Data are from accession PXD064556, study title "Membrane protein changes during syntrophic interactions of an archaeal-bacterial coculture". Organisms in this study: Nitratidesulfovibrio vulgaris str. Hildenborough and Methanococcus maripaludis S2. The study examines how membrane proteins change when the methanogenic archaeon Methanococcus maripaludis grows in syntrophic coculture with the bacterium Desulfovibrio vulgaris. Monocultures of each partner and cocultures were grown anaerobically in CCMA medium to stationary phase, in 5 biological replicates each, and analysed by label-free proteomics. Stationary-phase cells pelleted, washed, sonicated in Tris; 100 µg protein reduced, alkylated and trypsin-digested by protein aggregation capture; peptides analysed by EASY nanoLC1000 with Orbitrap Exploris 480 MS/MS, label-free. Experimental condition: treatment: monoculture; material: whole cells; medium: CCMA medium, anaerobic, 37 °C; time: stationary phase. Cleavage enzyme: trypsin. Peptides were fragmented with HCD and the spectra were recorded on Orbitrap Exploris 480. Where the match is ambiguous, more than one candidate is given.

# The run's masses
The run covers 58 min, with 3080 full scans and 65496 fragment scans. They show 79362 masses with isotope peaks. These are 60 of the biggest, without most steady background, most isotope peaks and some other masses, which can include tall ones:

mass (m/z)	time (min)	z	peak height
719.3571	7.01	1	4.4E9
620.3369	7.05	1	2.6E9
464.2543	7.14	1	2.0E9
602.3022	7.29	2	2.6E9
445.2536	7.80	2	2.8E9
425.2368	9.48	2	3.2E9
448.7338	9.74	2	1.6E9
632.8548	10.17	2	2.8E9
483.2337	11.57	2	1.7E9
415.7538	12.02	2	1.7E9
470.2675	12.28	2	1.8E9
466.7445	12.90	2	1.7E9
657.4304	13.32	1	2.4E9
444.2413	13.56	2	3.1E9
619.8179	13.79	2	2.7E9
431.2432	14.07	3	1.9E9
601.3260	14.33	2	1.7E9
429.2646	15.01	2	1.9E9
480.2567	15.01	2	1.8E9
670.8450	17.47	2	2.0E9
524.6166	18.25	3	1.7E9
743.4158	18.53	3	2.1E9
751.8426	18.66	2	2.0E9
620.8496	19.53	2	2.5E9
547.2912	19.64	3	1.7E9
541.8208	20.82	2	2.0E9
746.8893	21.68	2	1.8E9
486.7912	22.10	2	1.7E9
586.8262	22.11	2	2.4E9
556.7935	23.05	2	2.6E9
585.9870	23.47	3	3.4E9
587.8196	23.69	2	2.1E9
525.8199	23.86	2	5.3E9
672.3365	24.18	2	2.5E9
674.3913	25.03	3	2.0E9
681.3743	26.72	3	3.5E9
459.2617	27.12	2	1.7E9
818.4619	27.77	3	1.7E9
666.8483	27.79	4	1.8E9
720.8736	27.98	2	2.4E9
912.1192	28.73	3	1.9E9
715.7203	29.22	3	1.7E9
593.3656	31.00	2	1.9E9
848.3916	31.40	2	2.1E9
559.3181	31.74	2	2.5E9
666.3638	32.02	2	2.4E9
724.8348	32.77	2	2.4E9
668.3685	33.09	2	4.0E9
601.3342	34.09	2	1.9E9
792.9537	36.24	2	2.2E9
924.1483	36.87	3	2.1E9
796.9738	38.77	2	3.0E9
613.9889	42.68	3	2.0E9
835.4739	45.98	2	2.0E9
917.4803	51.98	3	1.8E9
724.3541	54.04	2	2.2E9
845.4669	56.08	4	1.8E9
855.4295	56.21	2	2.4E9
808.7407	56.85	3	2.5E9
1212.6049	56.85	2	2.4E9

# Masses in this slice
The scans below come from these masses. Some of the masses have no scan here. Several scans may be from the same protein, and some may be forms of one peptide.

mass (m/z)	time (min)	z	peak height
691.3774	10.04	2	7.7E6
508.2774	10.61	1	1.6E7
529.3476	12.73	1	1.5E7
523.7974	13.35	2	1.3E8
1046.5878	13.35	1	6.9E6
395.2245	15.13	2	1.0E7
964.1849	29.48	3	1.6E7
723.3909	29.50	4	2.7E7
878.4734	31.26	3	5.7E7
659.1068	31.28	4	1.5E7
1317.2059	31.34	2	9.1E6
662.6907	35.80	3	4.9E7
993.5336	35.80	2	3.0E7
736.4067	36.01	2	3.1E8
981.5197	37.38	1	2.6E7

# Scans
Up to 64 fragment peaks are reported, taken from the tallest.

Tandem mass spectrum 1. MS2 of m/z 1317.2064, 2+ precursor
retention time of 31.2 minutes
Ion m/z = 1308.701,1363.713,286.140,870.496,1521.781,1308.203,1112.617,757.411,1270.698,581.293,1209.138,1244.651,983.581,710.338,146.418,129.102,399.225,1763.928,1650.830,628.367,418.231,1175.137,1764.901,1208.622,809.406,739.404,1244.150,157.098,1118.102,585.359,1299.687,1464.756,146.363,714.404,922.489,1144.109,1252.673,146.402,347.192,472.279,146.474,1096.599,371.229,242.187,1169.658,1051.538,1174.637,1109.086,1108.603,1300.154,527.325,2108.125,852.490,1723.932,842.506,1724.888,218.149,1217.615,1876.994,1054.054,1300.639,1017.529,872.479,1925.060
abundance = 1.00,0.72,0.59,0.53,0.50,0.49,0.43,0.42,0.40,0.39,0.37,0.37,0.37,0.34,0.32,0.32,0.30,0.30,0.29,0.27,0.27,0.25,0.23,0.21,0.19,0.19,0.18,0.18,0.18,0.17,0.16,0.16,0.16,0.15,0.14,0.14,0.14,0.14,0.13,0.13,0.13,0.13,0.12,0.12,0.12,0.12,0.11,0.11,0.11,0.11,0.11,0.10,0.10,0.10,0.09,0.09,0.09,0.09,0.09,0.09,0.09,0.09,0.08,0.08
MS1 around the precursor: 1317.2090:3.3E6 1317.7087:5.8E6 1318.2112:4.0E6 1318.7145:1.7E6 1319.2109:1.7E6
Assignments:
218.149 y(2)
347.192 y(3)
418.231 y(4)
581.293 y(5)
710.338 y(6)
809.406 y(7)
922.489 y(8)
1051.538 y(9)
1363.713 y(12)
1464.756 y(13)
1521.781 y(14)
1650.830 y(15)
1763.928 y(16)
1876.994 y(17)
1054.054 y(19)++
1118.102 y(20)++
1174.637 y(21)++
157.098 b(2)
286.140 b(3)
399.225 b(4)
527.325 b(5)
628.367 b(6)
757.411 b(7)
870.496 b(8)
983.581 b(9)
1112.617 b(10)
1270.698 b(12)
1108.603 b(20)++
1144.109 b(21)++
1208.622 b(22)++
1244.150 b(23)++
1109.086 y(20)-H2O++
739.404 b(7)-H2O
852.490 b(8)-H2O
1252.673 b(12)-H2O
129.102 a(2)
371.229 a(4)
842.506 a(8)
1308.203 prec-H2O++
1308.701 prec-NH3++
242.187 internal IK
472.279 internal EIKT
1175.137 y(21)++ iso1
1244.651 b(23)++ iso1
Proposed peptides:
1) GVEIKTEILEGTPSKEIVEYAEAK [99%]
Protein: Universal stress protein (Usp) (MMP0585, Q6LZN9)

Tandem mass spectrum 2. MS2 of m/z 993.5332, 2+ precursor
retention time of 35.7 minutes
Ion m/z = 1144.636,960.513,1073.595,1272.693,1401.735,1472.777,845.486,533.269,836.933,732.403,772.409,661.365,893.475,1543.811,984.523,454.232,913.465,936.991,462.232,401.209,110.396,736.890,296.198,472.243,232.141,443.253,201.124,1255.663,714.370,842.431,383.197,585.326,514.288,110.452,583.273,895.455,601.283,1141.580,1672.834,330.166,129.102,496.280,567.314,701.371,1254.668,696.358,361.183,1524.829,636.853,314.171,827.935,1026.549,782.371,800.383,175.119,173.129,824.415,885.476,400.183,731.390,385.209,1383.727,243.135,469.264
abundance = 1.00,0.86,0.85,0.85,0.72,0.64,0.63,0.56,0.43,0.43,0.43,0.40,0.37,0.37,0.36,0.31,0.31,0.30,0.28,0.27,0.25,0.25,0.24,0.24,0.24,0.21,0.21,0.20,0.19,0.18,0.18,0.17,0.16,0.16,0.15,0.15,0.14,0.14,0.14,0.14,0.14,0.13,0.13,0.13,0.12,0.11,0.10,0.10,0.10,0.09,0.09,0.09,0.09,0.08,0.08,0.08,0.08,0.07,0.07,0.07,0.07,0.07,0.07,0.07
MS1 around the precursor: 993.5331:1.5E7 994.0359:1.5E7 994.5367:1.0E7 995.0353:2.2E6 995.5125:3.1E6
Assignments:
175.119 y(1)
232.141 y(2)
361.183 y(3)
462.232 y(4)
533.269 y(5)
661.365 y(6)
732.403 y(7)
845.486 y(8)
960.513 y(9)
1073.595 y(10)
1144.636 y(11)
1272.693 y(12)
636.853 y(12)++
1401.735 y(13)
701.371 y(13)++
1472.777 y(14)
736.890 y(14)++
1543.811 y(15)
772.409 y(15)++
836.933 y(16)++
893.475 y(17)++
936.991 y(18)++
201.124 b(2)
443.253 b(4)
514.288 b(5)
585.326 b(6)
714.370 b(7)
842.431 b(8)
913.465 b(9)
1026.549 b(10)
1141.580 b(11)
1254.668 b(12)
1524.829 b(15)
472.243 y(9)-NH3++
1255.663 y(12)-NH3
1383.727 y(13)-H2O
296.198 b(3)-H2O
496.280 b(5)-H2O
567.314 b(6)-H2O
696.358 b(7)-H2O
824.415 b(8)-H2O
895.455 b(9)-H2O
173.129 a(2)
984.523 prec-H2O++
243.135 internal IE
314.171 internal IEA
330.166 internal SIE
385.209 internal IEAA
400.183 internal AAEQ
Proposed peptides:
1) ISIEAAEQAIDLAKATEGR [99%]
Protein: Universal stress protein (Usp) (MMP0585, Q6LZN9)

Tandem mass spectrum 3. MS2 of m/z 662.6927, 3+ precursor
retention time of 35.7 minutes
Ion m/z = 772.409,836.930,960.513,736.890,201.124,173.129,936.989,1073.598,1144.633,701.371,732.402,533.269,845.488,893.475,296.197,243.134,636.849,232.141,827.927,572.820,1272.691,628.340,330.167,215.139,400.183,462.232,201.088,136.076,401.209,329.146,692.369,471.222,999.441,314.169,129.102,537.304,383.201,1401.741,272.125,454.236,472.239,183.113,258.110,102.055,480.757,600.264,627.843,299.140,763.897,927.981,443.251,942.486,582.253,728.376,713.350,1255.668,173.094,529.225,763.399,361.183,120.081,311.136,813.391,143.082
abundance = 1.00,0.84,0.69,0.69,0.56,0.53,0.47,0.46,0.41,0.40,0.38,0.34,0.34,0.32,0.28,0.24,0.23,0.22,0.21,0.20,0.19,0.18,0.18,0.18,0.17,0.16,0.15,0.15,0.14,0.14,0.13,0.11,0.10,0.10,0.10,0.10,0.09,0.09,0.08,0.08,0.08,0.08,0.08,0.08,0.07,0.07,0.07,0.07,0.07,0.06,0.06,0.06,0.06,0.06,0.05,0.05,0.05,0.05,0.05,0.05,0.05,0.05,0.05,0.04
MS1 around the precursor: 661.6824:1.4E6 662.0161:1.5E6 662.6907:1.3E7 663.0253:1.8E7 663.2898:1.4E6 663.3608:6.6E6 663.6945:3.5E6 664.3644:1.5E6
The same neutral mass as scan 2, in a different charge state and at about the same time. The peaks in common include scan 2's y(12)++, y(13), y(13)++, y(14)++, y(15)++, y(16)++, y(17)++ and y(18)++.
Assignments:
232.141 y(2)
361.183 y(3)
462.232 y(4)
533.269 y(5)
732.402 y(7)
845.488 y(8)
960.513 y(9)
480.757 y(9)++
1073.598 y(10)
537.304 y(10)++
1144.633 y(11)
572.820 y(11)++
1272.691 y(12)
636.849 y(12)++
1401.741 y(13)
701.371 y(13)++
736.890 y(14)++
772.409 y(15)++
836.930 y(16)++
893.475 y(17)++
936.989 y(18)++
201.124 b(2)
443.251 b(4)
1255.668 y(12)-NH3
627.843 y(12)-H2O++
628.340 y(12)-NH3++
692.369 y(13)-H2O++
728.376 y(14)-NH3++
763.399 y(15)-H2O++
763.897 y(15)-NH3++
827.927 y(16)-H2O++
927.981 y(18)-H2O++
183.113 b(2)-H2O
296.197 b(3)-H2O
173.129 a(2)
143.082 internal AA
173.094 internal AT
201.088 internal EA
215.139 internal IE-CO
243.134 internal IE
258.110 internal EQ
272.125 internal EAA
311.136 internal AEQ-H2O
314.169 internal IEA
329.146 internal AEQ
330.167 internal SIE
400.183 internal AAEQ
102.055 immonium E
Proposed peptides:
1) ISIEAAEQAIDLAKATEGR [99%]
Protein: Universal stress protein (Usp) (MMP0585, Q6LZN9)

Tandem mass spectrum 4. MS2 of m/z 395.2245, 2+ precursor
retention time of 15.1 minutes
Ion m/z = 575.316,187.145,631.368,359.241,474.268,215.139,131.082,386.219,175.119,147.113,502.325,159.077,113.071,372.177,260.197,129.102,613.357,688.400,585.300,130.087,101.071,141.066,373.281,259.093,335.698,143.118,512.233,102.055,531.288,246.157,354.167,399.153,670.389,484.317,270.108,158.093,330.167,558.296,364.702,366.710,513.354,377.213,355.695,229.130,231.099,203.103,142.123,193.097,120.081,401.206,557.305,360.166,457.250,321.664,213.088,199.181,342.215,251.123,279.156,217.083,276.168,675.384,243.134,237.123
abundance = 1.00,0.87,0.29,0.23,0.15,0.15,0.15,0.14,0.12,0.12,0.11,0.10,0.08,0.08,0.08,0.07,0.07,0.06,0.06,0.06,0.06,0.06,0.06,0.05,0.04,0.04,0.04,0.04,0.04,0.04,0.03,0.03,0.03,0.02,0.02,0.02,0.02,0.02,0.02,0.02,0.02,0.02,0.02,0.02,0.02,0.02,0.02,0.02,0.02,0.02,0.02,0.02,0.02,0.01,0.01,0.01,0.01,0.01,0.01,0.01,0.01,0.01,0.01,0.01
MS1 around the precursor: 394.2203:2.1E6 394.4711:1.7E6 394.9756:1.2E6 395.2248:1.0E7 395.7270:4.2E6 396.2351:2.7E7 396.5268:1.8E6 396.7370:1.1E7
Assignments:
175.119 y(1)
246.157 y(2)
359.241 y(3)
474.268 y(4)
575.316 y(5)
688.400 y(6)
215.139 b(2)
158.093 y(1)-NH3
229.130 y(2)-NH3
342.215 y(3)-NH3
557.305 y(5)-H2O
279.156 y(5)-H2O++
670.389 y(6)-H2O
335.698 y(6)-H2O++
187.145 a(2)
386.219 prec-H2O++
217.083 internal TD
330.167 internal LTD
401.206 internal TDIA
Proposed peptides:
1) TLTDIAR [90%]
Protein: Universal stress protein (Usp) (MMP0585, Q6LZN9)

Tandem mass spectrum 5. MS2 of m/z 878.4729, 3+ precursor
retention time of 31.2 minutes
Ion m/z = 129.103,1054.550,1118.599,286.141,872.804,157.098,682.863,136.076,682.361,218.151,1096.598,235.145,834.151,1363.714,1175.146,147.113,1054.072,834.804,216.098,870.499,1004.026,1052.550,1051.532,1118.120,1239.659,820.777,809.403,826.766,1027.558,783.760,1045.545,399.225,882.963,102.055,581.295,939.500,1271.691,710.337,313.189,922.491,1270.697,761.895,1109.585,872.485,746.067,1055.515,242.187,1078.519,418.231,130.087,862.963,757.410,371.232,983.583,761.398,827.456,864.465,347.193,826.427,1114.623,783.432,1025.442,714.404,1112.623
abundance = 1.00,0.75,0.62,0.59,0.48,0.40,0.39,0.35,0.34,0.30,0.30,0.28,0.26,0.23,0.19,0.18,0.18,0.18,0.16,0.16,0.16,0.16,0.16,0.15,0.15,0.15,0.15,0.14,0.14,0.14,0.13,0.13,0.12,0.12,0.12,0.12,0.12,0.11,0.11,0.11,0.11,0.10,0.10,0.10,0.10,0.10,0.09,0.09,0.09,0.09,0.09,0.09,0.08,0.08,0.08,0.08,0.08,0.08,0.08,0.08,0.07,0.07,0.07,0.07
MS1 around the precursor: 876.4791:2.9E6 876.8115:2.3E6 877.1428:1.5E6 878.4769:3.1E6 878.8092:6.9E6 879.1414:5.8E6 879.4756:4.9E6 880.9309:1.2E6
The same neutral mass as scan 1, in a different charge state and at about the same time. Shared peaks include that scan's y(3), y(4), y(5), y(6), y(7), y(8), y(9) and y(12).
Assignments:
147.113 y(1)
218.151 y(2)
347.193 y(3)
418.231 y(4)
581.295 y(5)
710.337 y(6)
809.403 y(7)
922.491 y(8)
1051.532 y(9)
1363.714 y(12)
682.361 y(12)++
761.398 y(14)++
157.098 b(2)
286.141 b(3)
399.225 b(4)
757.410 b(7)
870.499 b(8)
983.583 b(9)
1112.623 b(10)
1270.697 b(12)
130.087 y(1)-NH3
1109.585 y(20)-NH3++
783.432 b(15)-NH3++
129.103 a(2)
371.232 a(4)
872.804 prec-NH3+++
242.187 internal IK
313.189 internal PSK
102.055 immonium E
136.076 immonium Y
682.863 y(12)++ iso1
761.895 y(14)++ iso1
1271.691 b(12) iso1
Proposed peptides:
1) GVEIKTEILEGTPSKEIVEYAEAK [99%]
Protein: Universal stress protein (Usp) (MMP0585, Q6LZN9)

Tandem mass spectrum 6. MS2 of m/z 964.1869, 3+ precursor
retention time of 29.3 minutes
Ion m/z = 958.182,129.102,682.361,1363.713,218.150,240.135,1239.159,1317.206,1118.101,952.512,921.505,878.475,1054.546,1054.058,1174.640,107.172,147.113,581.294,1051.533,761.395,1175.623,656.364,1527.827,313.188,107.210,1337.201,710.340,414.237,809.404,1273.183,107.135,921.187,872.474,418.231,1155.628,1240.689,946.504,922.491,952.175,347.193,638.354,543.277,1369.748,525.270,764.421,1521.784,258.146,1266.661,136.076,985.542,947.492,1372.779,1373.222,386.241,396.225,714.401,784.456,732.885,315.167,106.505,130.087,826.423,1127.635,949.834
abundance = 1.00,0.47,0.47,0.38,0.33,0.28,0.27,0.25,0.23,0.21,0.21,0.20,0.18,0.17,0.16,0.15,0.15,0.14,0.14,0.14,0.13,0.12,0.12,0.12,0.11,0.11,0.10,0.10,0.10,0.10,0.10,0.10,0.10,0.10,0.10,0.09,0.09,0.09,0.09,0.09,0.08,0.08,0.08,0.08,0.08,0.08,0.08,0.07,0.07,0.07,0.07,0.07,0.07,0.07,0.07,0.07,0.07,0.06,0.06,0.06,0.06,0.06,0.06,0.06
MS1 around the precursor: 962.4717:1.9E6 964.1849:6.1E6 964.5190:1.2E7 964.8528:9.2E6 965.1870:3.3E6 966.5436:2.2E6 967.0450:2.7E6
Against scan 1, this peptide measures about 257.14 Da heavier. Shared peaks include scan 1's y(6), y(7), y(8), y(9), y(12), y(14), y(20)++ and y(21)++. Moved by the same mass: scan 1's b(2) to 414.237 (b(4) here), b(3) to 543.277 (b(5) here), b(4) to 656.364 (b(6) here), b(5) to 784.456 (b(7) here), b(8) to 1127.635 (b(10) here).
Assignments:
147.113 y(1)
218.150 y(2)
347.193 y(3)
418.231 y(4)
581.294 y(5)
710.340 y(6)
809.404 y(7)
922.491 y(8)
1051.533 y(9)
1266.661 y(11)
1363.713 y(12)
682.361 y(12)++
732.885 y(13)++
1521.784 y(14)
761.395 y(14)++
1118.101 y(20)++
1174.640 y(21)++
1239.159 y(22)++
1317.206 y(24)++
878.475 y(24)+++
258.146 b(2)
315.167 b(3)
414.237 b(4)
543.277 b(5)
656.364 b(6)
784.456 b(7)
1127.635 b(10)
1527.827 b(14)
764.421 b(14)++
1155.628 b(21)++
1337.201 b(24)++
129.102 y(1)-H2O
130.087 y(1)-NH3
240.135 b(2)-H2O
396.225 b(4)-H2O
525.270 b(5)-H2O
638.354 b(6)-H2O
386.241 a(4)
958.182 prec-H2O+++
313.188 internal PSK
136.076 immonium Y
Proposed peptides:
1) EKGVEIKTEILEGTPSKEIVEYAEAK [99%]
Protein: Universal stress protein (Usp) (MMP0585, Q6LZN9)

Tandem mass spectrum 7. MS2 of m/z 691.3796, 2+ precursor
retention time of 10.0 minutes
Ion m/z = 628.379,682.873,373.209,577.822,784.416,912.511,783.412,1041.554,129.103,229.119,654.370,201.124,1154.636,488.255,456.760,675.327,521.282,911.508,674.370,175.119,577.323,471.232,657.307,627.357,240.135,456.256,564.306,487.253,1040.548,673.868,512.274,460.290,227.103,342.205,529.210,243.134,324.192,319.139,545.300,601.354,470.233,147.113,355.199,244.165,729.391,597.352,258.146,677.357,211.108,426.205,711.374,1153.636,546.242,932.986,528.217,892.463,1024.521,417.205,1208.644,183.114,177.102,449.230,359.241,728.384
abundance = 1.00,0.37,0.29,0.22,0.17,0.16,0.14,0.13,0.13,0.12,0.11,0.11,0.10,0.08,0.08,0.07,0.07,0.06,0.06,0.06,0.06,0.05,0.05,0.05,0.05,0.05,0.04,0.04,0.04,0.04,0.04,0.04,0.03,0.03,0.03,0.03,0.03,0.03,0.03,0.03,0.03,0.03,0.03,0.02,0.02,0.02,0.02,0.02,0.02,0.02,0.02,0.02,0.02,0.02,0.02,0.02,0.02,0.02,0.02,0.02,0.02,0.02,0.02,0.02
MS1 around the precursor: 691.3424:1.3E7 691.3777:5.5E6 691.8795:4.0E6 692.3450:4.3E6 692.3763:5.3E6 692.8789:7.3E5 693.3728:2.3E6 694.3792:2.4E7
Assignments:
175.119 y(1)
359.241 y(3)
460.290 y(4)
597.352 y(5)
654.370 y(6)
783.412 y(7)
911.508 y(8)
456.256 y(8)++
1040.548 y(9)
1153.636 y(10)
577.323 y(10)++
229.119 b(2)
342.205 b(3)
728.384 b(6)
211.108 b(2)-H2O
324.192 b(3)-H2O
201.124 a(2)
Proposed peptides:
1) EVLEKEGHTALR [99%]
Protein: Universal stress protein (Usp) (MMP0585, Q6LZN9)

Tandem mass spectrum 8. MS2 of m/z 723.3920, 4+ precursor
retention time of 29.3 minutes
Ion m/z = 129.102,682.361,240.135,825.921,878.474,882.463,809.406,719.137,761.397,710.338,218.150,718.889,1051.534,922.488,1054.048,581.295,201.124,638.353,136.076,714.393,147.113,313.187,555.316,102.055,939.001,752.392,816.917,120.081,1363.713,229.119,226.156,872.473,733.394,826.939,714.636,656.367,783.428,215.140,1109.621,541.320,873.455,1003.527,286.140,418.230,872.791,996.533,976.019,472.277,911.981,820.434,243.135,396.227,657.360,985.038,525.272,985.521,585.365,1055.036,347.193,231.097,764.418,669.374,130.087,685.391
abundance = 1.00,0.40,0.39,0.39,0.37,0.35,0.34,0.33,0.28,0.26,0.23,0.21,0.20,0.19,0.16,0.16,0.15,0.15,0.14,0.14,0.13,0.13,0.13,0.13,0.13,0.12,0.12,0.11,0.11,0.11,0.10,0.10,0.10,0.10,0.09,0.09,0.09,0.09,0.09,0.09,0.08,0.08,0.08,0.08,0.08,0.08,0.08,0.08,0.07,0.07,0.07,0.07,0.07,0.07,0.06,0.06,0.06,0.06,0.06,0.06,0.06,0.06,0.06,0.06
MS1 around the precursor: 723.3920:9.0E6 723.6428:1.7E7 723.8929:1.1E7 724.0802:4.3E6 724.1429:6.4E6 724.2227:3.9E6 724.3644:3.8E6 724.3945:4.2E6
Same neutral mass as scan 6, at another charge and at about the same time. Recurring here: scan 6's y(6), y(7), y(8), y(9), y(12), y(12)++, y(14)++ and y(24)+++.
Assignments:
147.113 y(1)
218.150 y(2)
347.193 y(3)
418.230 y(4)
581.295 y(5)
710.338 y(6)
809.406 y(7)
922.488 y(8)
1051.534 y(9)
1363.713 y(12)
682.361 y(12)++
761.397 y(14)++
825.921 y(15)++
882.463 y(16)++
939.001 y(17)++
1003.527 y(18)++
1054.048 y(19)++
783.428 y(21)+++
878.474 y(24)+++
656.367 b(6)
685.391 b(12)++
764.418 b(14)++
985.038 b(18)++
129.102 y(1)-H2O
130.087 y(1)-NH3
201.124 y(2)-NH3
752.392 y(14)-H2O++
816.917 y(15)-H2O++
873.455 y(16)-H2O++
240.135 b(2)-H2O
396.227 b(4)-H2O
525.272 b(5)-H2O
638.353 b(6)-H2O
996.533 b(9)-H2O
1109.621 b(10)-H2O
555.316 b(10)-H2O++
976.019 b(18)-H2O++
102.055 a(1)
718.889 prec-H2O++++
719.137 prec-NH3++++
215.140 internal EI-CO
229.119 internal VE
231.097 internal TE
243.135 internal EI
286.140 internal GVE
313.187 internal PSK
472.277 internal EIKT
136.076 immonium Y
Proposed peptides:
1) EKGVEIKTEILEGTPSKEIVEYAEAK [99%]
Protein: Universal stress protein (Usp) (MMP0585, Q6LZN9)

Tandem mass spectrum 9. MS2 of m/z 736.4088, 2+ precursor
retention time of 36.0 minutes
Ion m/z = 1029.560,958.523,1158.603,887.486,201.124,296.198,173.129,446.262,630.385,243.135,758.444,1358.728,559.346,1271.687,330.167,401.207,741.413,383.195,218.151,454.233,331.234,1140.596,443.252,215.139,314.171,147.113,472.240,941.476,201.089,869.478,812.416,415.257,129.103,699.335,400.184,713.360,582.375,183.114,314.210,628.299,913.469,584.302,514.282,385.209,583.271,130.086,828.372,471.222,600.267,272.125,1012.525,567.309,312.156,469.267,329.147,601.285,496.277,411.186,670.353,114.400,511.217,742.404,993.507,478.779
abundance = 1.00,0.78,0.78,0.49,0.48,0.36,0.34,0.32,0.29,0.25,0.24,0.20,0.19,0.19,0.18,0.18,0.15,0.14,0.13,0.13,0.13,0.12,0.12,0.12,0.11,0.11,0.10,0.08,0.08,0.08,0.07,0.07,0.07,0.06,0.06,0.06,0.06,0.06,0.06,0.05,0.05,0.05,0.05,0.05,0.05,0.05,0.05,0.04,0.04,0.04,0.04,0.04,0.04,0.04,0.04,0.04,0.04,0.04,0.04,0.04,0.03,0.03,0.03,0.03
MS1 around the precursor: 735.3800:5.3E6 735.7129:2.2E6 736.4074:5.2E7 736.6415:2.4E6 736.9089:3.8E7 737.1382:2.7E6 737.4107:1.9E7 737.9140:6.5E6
Against scan 2, the neutral mass is about 514.25 Da lighter. The peaks in common include that scan's b(2), b(4) and b(9). Moved by the same mass: scan 2's y(6) to 147.113 (y(1) here), y(7) to 218.151 (y(2) here), y(8) to 331.234 (y(3) here), y(9) to 446.262 (y(4) here), y(10) to 559.346 (y(5) here).
Assignments:
147.113 y(1)
218.151 y(2)
331.234 y(3)
446.262 y(4)
559.346 y(5)
630.385 y(6)
758.444 y(7)
887.486 y(8)
958.523 y(9)
1029.560 y(10)
1158.603 y(11)
1271.687 y(12)
1358.728 y(13)
201.124 b(2)
314.210 b(3)
443.252 b(4)
913.469 b(9)
129.103 y(1)-H2O
130.086 y(1)-NH3
741.413 y(7)-NH3
869.478 y(8)-H2O
1012.525 y(10)-NH3
1140.596 y(11)-H2O
183.114 b(2)-H2O
296.198 b(3)-H2O
496.277 b(5)-H2O
567.309 b(6)-H2O
173.129 a(2)
415.257 a(4)
201.089 internal EA
215.139 internal IE-CO
243.135 internal IE
272.125 internal EAA
312.156 internal SIE-H2O
314.171 internal IEA
329.147 internal AEQ
330.167 internal SIE
385.209 internal IEAA
400.184 internal AAEQ
401.207 internal SIEA
Proposed peptides:
1) ISIEAAEQAIDLAK [99%]
Protein: Universal stress protein (Usp) (MMP0585, Q6LZN9)

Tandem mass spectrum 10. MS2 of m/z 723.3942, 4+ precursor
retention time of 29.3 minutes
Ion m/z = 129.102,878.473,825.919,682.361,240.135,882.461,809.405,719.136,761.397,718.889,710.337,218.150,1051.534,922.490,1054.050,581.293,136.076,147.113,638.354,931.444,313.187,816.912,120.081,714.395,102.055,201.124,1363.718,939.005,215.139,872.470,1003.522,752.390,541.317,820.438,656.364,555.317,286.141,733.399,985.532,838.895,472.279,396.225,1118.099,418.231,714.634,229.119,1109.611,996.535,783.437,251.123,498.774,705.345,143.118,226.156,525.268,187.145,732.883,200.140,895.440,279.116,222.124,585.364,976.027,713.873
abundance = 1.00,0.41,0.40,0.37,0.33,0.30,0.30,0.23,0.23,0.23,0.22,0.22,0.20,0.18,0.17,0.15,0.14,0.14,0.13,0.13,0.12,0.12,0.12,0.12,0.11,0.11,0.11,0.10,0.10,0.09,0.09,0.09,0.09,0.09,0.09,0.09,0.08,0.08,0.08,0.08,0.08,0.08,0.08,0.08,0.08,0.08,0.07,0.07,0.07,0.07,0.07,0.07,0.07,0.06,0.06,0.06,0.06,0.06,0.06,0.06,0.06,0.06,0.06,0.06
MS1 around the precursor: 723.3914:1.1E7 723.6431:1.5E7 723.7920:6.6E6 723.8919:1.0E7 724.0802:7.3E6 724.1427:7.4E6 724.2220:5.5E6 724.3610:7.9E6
The same precursor as scan 8 and at about the same time. The peaks in common include that scan's y(14)++, y(15)++, y(16)++, y(17)++, y(18)++, y(19)++, y(21)+++ and y(24)+++.
Assignments:
147.113 y(1)
218.150 y(2)
418.231 y(4)
581.293 y(5)
710.337 y(6)
809.405 y(7)
922.490 y(8)
1051.534 y(9)
1363.718 y(12)
682.361 y(12)++
732.883 y(13)++
761.397 y(14)++
825.919 y(15)++
882.461 y(16)++
939.005 y(17)++
1003.522 y(18)++
1054.050 y(19)++
1118.099 y(20)++
783.437 y(21)+++
878.473 y(24)+++
656.364 b(6)
129.102 y(1)-H2O
200.140 y(2)-H2O
201.124 y(2)-NH3
752.390 y(14)-H2O++
816.912 y(15)-H2O++
240.135 b(2)-H2O
396.225 b(4)-H2O
525.268 b(5)-H2O
638.354 b(6)-H2O
996.535 b(9)-H2O
498.774 b(9)-H2O++
1109.611 b(10)-H2O
555.317 b(10)-H2O++
976.027 b(18)-H2O++
102.055 a(1)
718.889 prec-H2O++++
719.136 prec-NH3++++
229.119 internal VE
286.141 internal GVE
313.187 internal PSK
472.279 internal EIKT
136.076 immonium Y
Proposed peptides:
1) EKGVEIKTEILEGTPSKEIVEYAEAK [99%]
Protein: Universal stress protein (Usp) (MMP0585, Q6LZN9)

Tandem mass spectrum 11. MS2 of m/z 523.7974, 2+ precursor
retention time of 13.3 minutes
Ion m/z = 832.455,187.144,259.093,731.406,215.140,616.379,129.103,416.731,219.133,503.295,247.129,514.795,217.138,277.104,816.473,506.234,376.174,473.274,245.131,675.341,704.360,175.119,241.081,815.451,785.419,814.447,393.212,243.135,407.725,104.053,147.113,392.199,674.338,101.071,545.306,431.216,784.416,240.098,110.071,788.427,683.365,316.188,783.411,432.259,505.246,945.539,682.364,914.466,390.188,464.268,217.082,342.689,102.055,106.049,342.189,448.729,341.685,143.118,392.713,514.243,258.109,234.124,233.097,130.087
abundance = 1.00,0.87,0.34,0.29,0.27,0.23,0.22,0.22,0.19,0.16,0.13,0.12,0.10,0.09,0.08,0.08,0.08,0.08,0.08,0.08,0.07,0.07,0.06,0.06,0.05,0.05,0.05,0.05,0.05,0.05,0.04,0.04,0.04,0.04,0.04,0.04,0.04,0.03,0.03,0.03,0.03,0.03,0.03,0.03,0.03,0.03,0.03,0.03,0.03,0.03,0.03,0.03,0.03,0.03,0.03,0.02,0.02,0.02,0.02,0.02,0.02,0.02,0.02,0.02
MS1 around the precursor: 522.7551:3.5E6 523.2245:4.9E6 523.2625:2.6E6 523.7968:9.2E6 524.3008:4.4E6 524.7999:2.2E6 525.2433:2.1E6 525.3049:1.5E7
Compared with scan 4, this peptide measures about 257.15 Da heavier. Shared peaks include scan 4's b(2). Moved by the same mass: scan 4's y(1) to 432.259 (y(3) here), y(2) to 503.295 (y(4) here), y(3) to 616.379 (y(5) here), y(4) to 731.406 (y(6) here), y(5) to 832.455 (y(7) here).
Assignments:
147.113 y(1)
432.259 y(3)
503.295 y(4)
616.379 y(5)
731.406 y(6)
832.455 y(7)
416.731 y(7)++
945.539 y(8)
473.274 y(8)++
215.140 b(2)
316.188 b(3)
431.216 b(4)
129.103 y(1)-H2O
130.087 y(1)-NH3
814.447 y(7)-H2O
407.725 y(7)-H2O++
464.268 y(8)-H2O++
187.144 a(2)
514.795 prec-H2O++
217.082 internal TD
102.055 immonium E
Proposed peptides:
1) TLTDIAREK [99%]
Protein: Universal stress protein (Usp) (MMP0585, Q6LZN9)

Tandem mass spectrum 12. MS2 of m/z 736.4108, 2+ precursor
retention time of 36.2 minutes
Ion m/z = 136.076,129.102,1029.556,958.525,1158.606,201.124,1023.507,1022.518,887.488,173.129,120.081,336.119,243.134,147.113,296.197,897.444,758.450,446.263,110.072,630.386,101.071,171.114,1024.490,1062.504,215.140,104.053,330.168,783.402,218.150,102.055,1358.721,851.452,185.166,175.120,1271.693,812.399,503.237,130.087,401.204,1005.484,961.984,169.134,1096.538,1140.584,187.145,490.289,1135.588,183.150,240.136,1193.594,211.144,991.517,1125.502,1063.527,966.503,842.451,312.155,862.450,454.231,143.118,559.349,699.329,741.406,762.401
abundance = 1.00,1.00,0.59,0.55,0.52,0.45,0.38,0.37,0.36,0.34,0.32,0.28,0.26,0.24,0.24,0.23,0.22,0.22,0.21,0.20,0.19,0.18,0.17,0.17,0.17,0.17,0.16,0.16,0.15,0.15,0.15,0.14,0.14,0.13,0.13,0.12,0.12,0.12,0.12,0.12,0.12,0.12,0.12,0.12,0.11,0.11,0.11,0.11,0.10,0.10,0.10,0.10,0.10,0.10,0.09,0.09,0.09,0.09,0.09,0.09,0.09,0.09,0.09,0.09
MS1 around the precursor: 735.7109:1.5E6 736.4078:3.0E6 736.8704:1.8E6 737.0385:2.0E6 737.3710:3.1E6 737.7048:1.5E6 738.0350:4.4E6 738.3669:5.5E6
Same precursor as scan 9 and at about the same time. Shared peaks include scan 9's y(6), y(7), y(8), y(9), y(10), y(11), y(12) and y(13).
Assignments:
147.113 y(1)
218.150 y(2)
446.263 y(4)
559.349 y(5)
630.386 y(6)
758.450 y(7)
887.488 y(8)
958.525 y(9)
1029.556 y(10)
1158.606 y(11)
1271.693 y(12)
1358.721 y(13)
201.124 b(2)
129.102 y(1)-H2O
130.087 y(1)-NH3
1140.584 y(11)-H2O
296.197 b(3)-H2O
173.129 a(2)
312.155 internal SIE-H2O
330.168 internal SIE
401.204 internal SIEA
101.071 immonium Q
102.055 immonium E
Proposed peptides:
1) ISIEAAEQAIDLAK [99%]
Protein: Universal stress protein (Usp) (MMP0585, Q6LZN9)

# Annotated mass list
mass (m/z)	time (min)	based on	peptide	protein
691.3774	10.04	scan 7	EVLEKEGHTALR	Universal stress protein (Usp) (Q6LZN9)
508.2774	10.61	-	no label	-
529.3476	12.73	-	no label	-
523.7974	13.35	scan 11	TLTDIAREK	Universal stress protein (Usp) (Q6LZN9)
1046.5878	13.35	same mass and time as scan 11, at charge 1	TLTDIAREK	Universal stress protein (Usp) (Q6LZN9)
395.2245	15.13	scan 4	TLTDIAR	Universal stress protein (Usp) (Q6LZN9)
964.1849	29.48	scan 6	EKGVEIKTEILEGTPSKEIVEYAEAK	Universal stress protein (Usp) (Q6LZN9)
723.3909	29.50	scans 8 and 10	EKGVEIKTEILEGTPSKEIVEYAEAK	Universal stress protein (Usp) (Q6LZN9)
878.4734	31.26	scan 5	GVEIKTEILEGTPSKEIVEYAEAK	Universal stress protein (Usp) (Q6LZN9)
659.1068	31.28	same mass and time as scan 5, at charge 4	GVEIKTEILEGTPSKEIVEYAEAK	Universal stress protein (Usp) (Q6LZN9)
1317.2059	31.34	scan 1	GVEIKTEILEGTPSKEIVEYAEAK	Universal stress protein (Usp) (Q6LZN9)
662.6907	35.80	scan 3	ISIEAAEQAIDLAKATEGR	Universal stress protein (Usp) (Q6LZN9)
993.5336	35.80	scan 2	ISIEAAEQAIDLAKATEGR	Universal stress protein (Usp) (Q6LZN9)
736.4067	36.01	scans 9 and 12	ISIEAAEQAIDLAK	Universal stress protein (Usp) (Q6LZN9)
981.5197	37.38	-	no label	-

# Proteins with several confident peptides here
- Scans 1, 2, 3, 4, 5, 6, 7, 8, 9, 10, 11 and 12: 7 peptides of Universal stress protein (Usp) (MMP0585, Q6LZN9). These scans cover residues 15-33 and 59-103 of its 145 residues.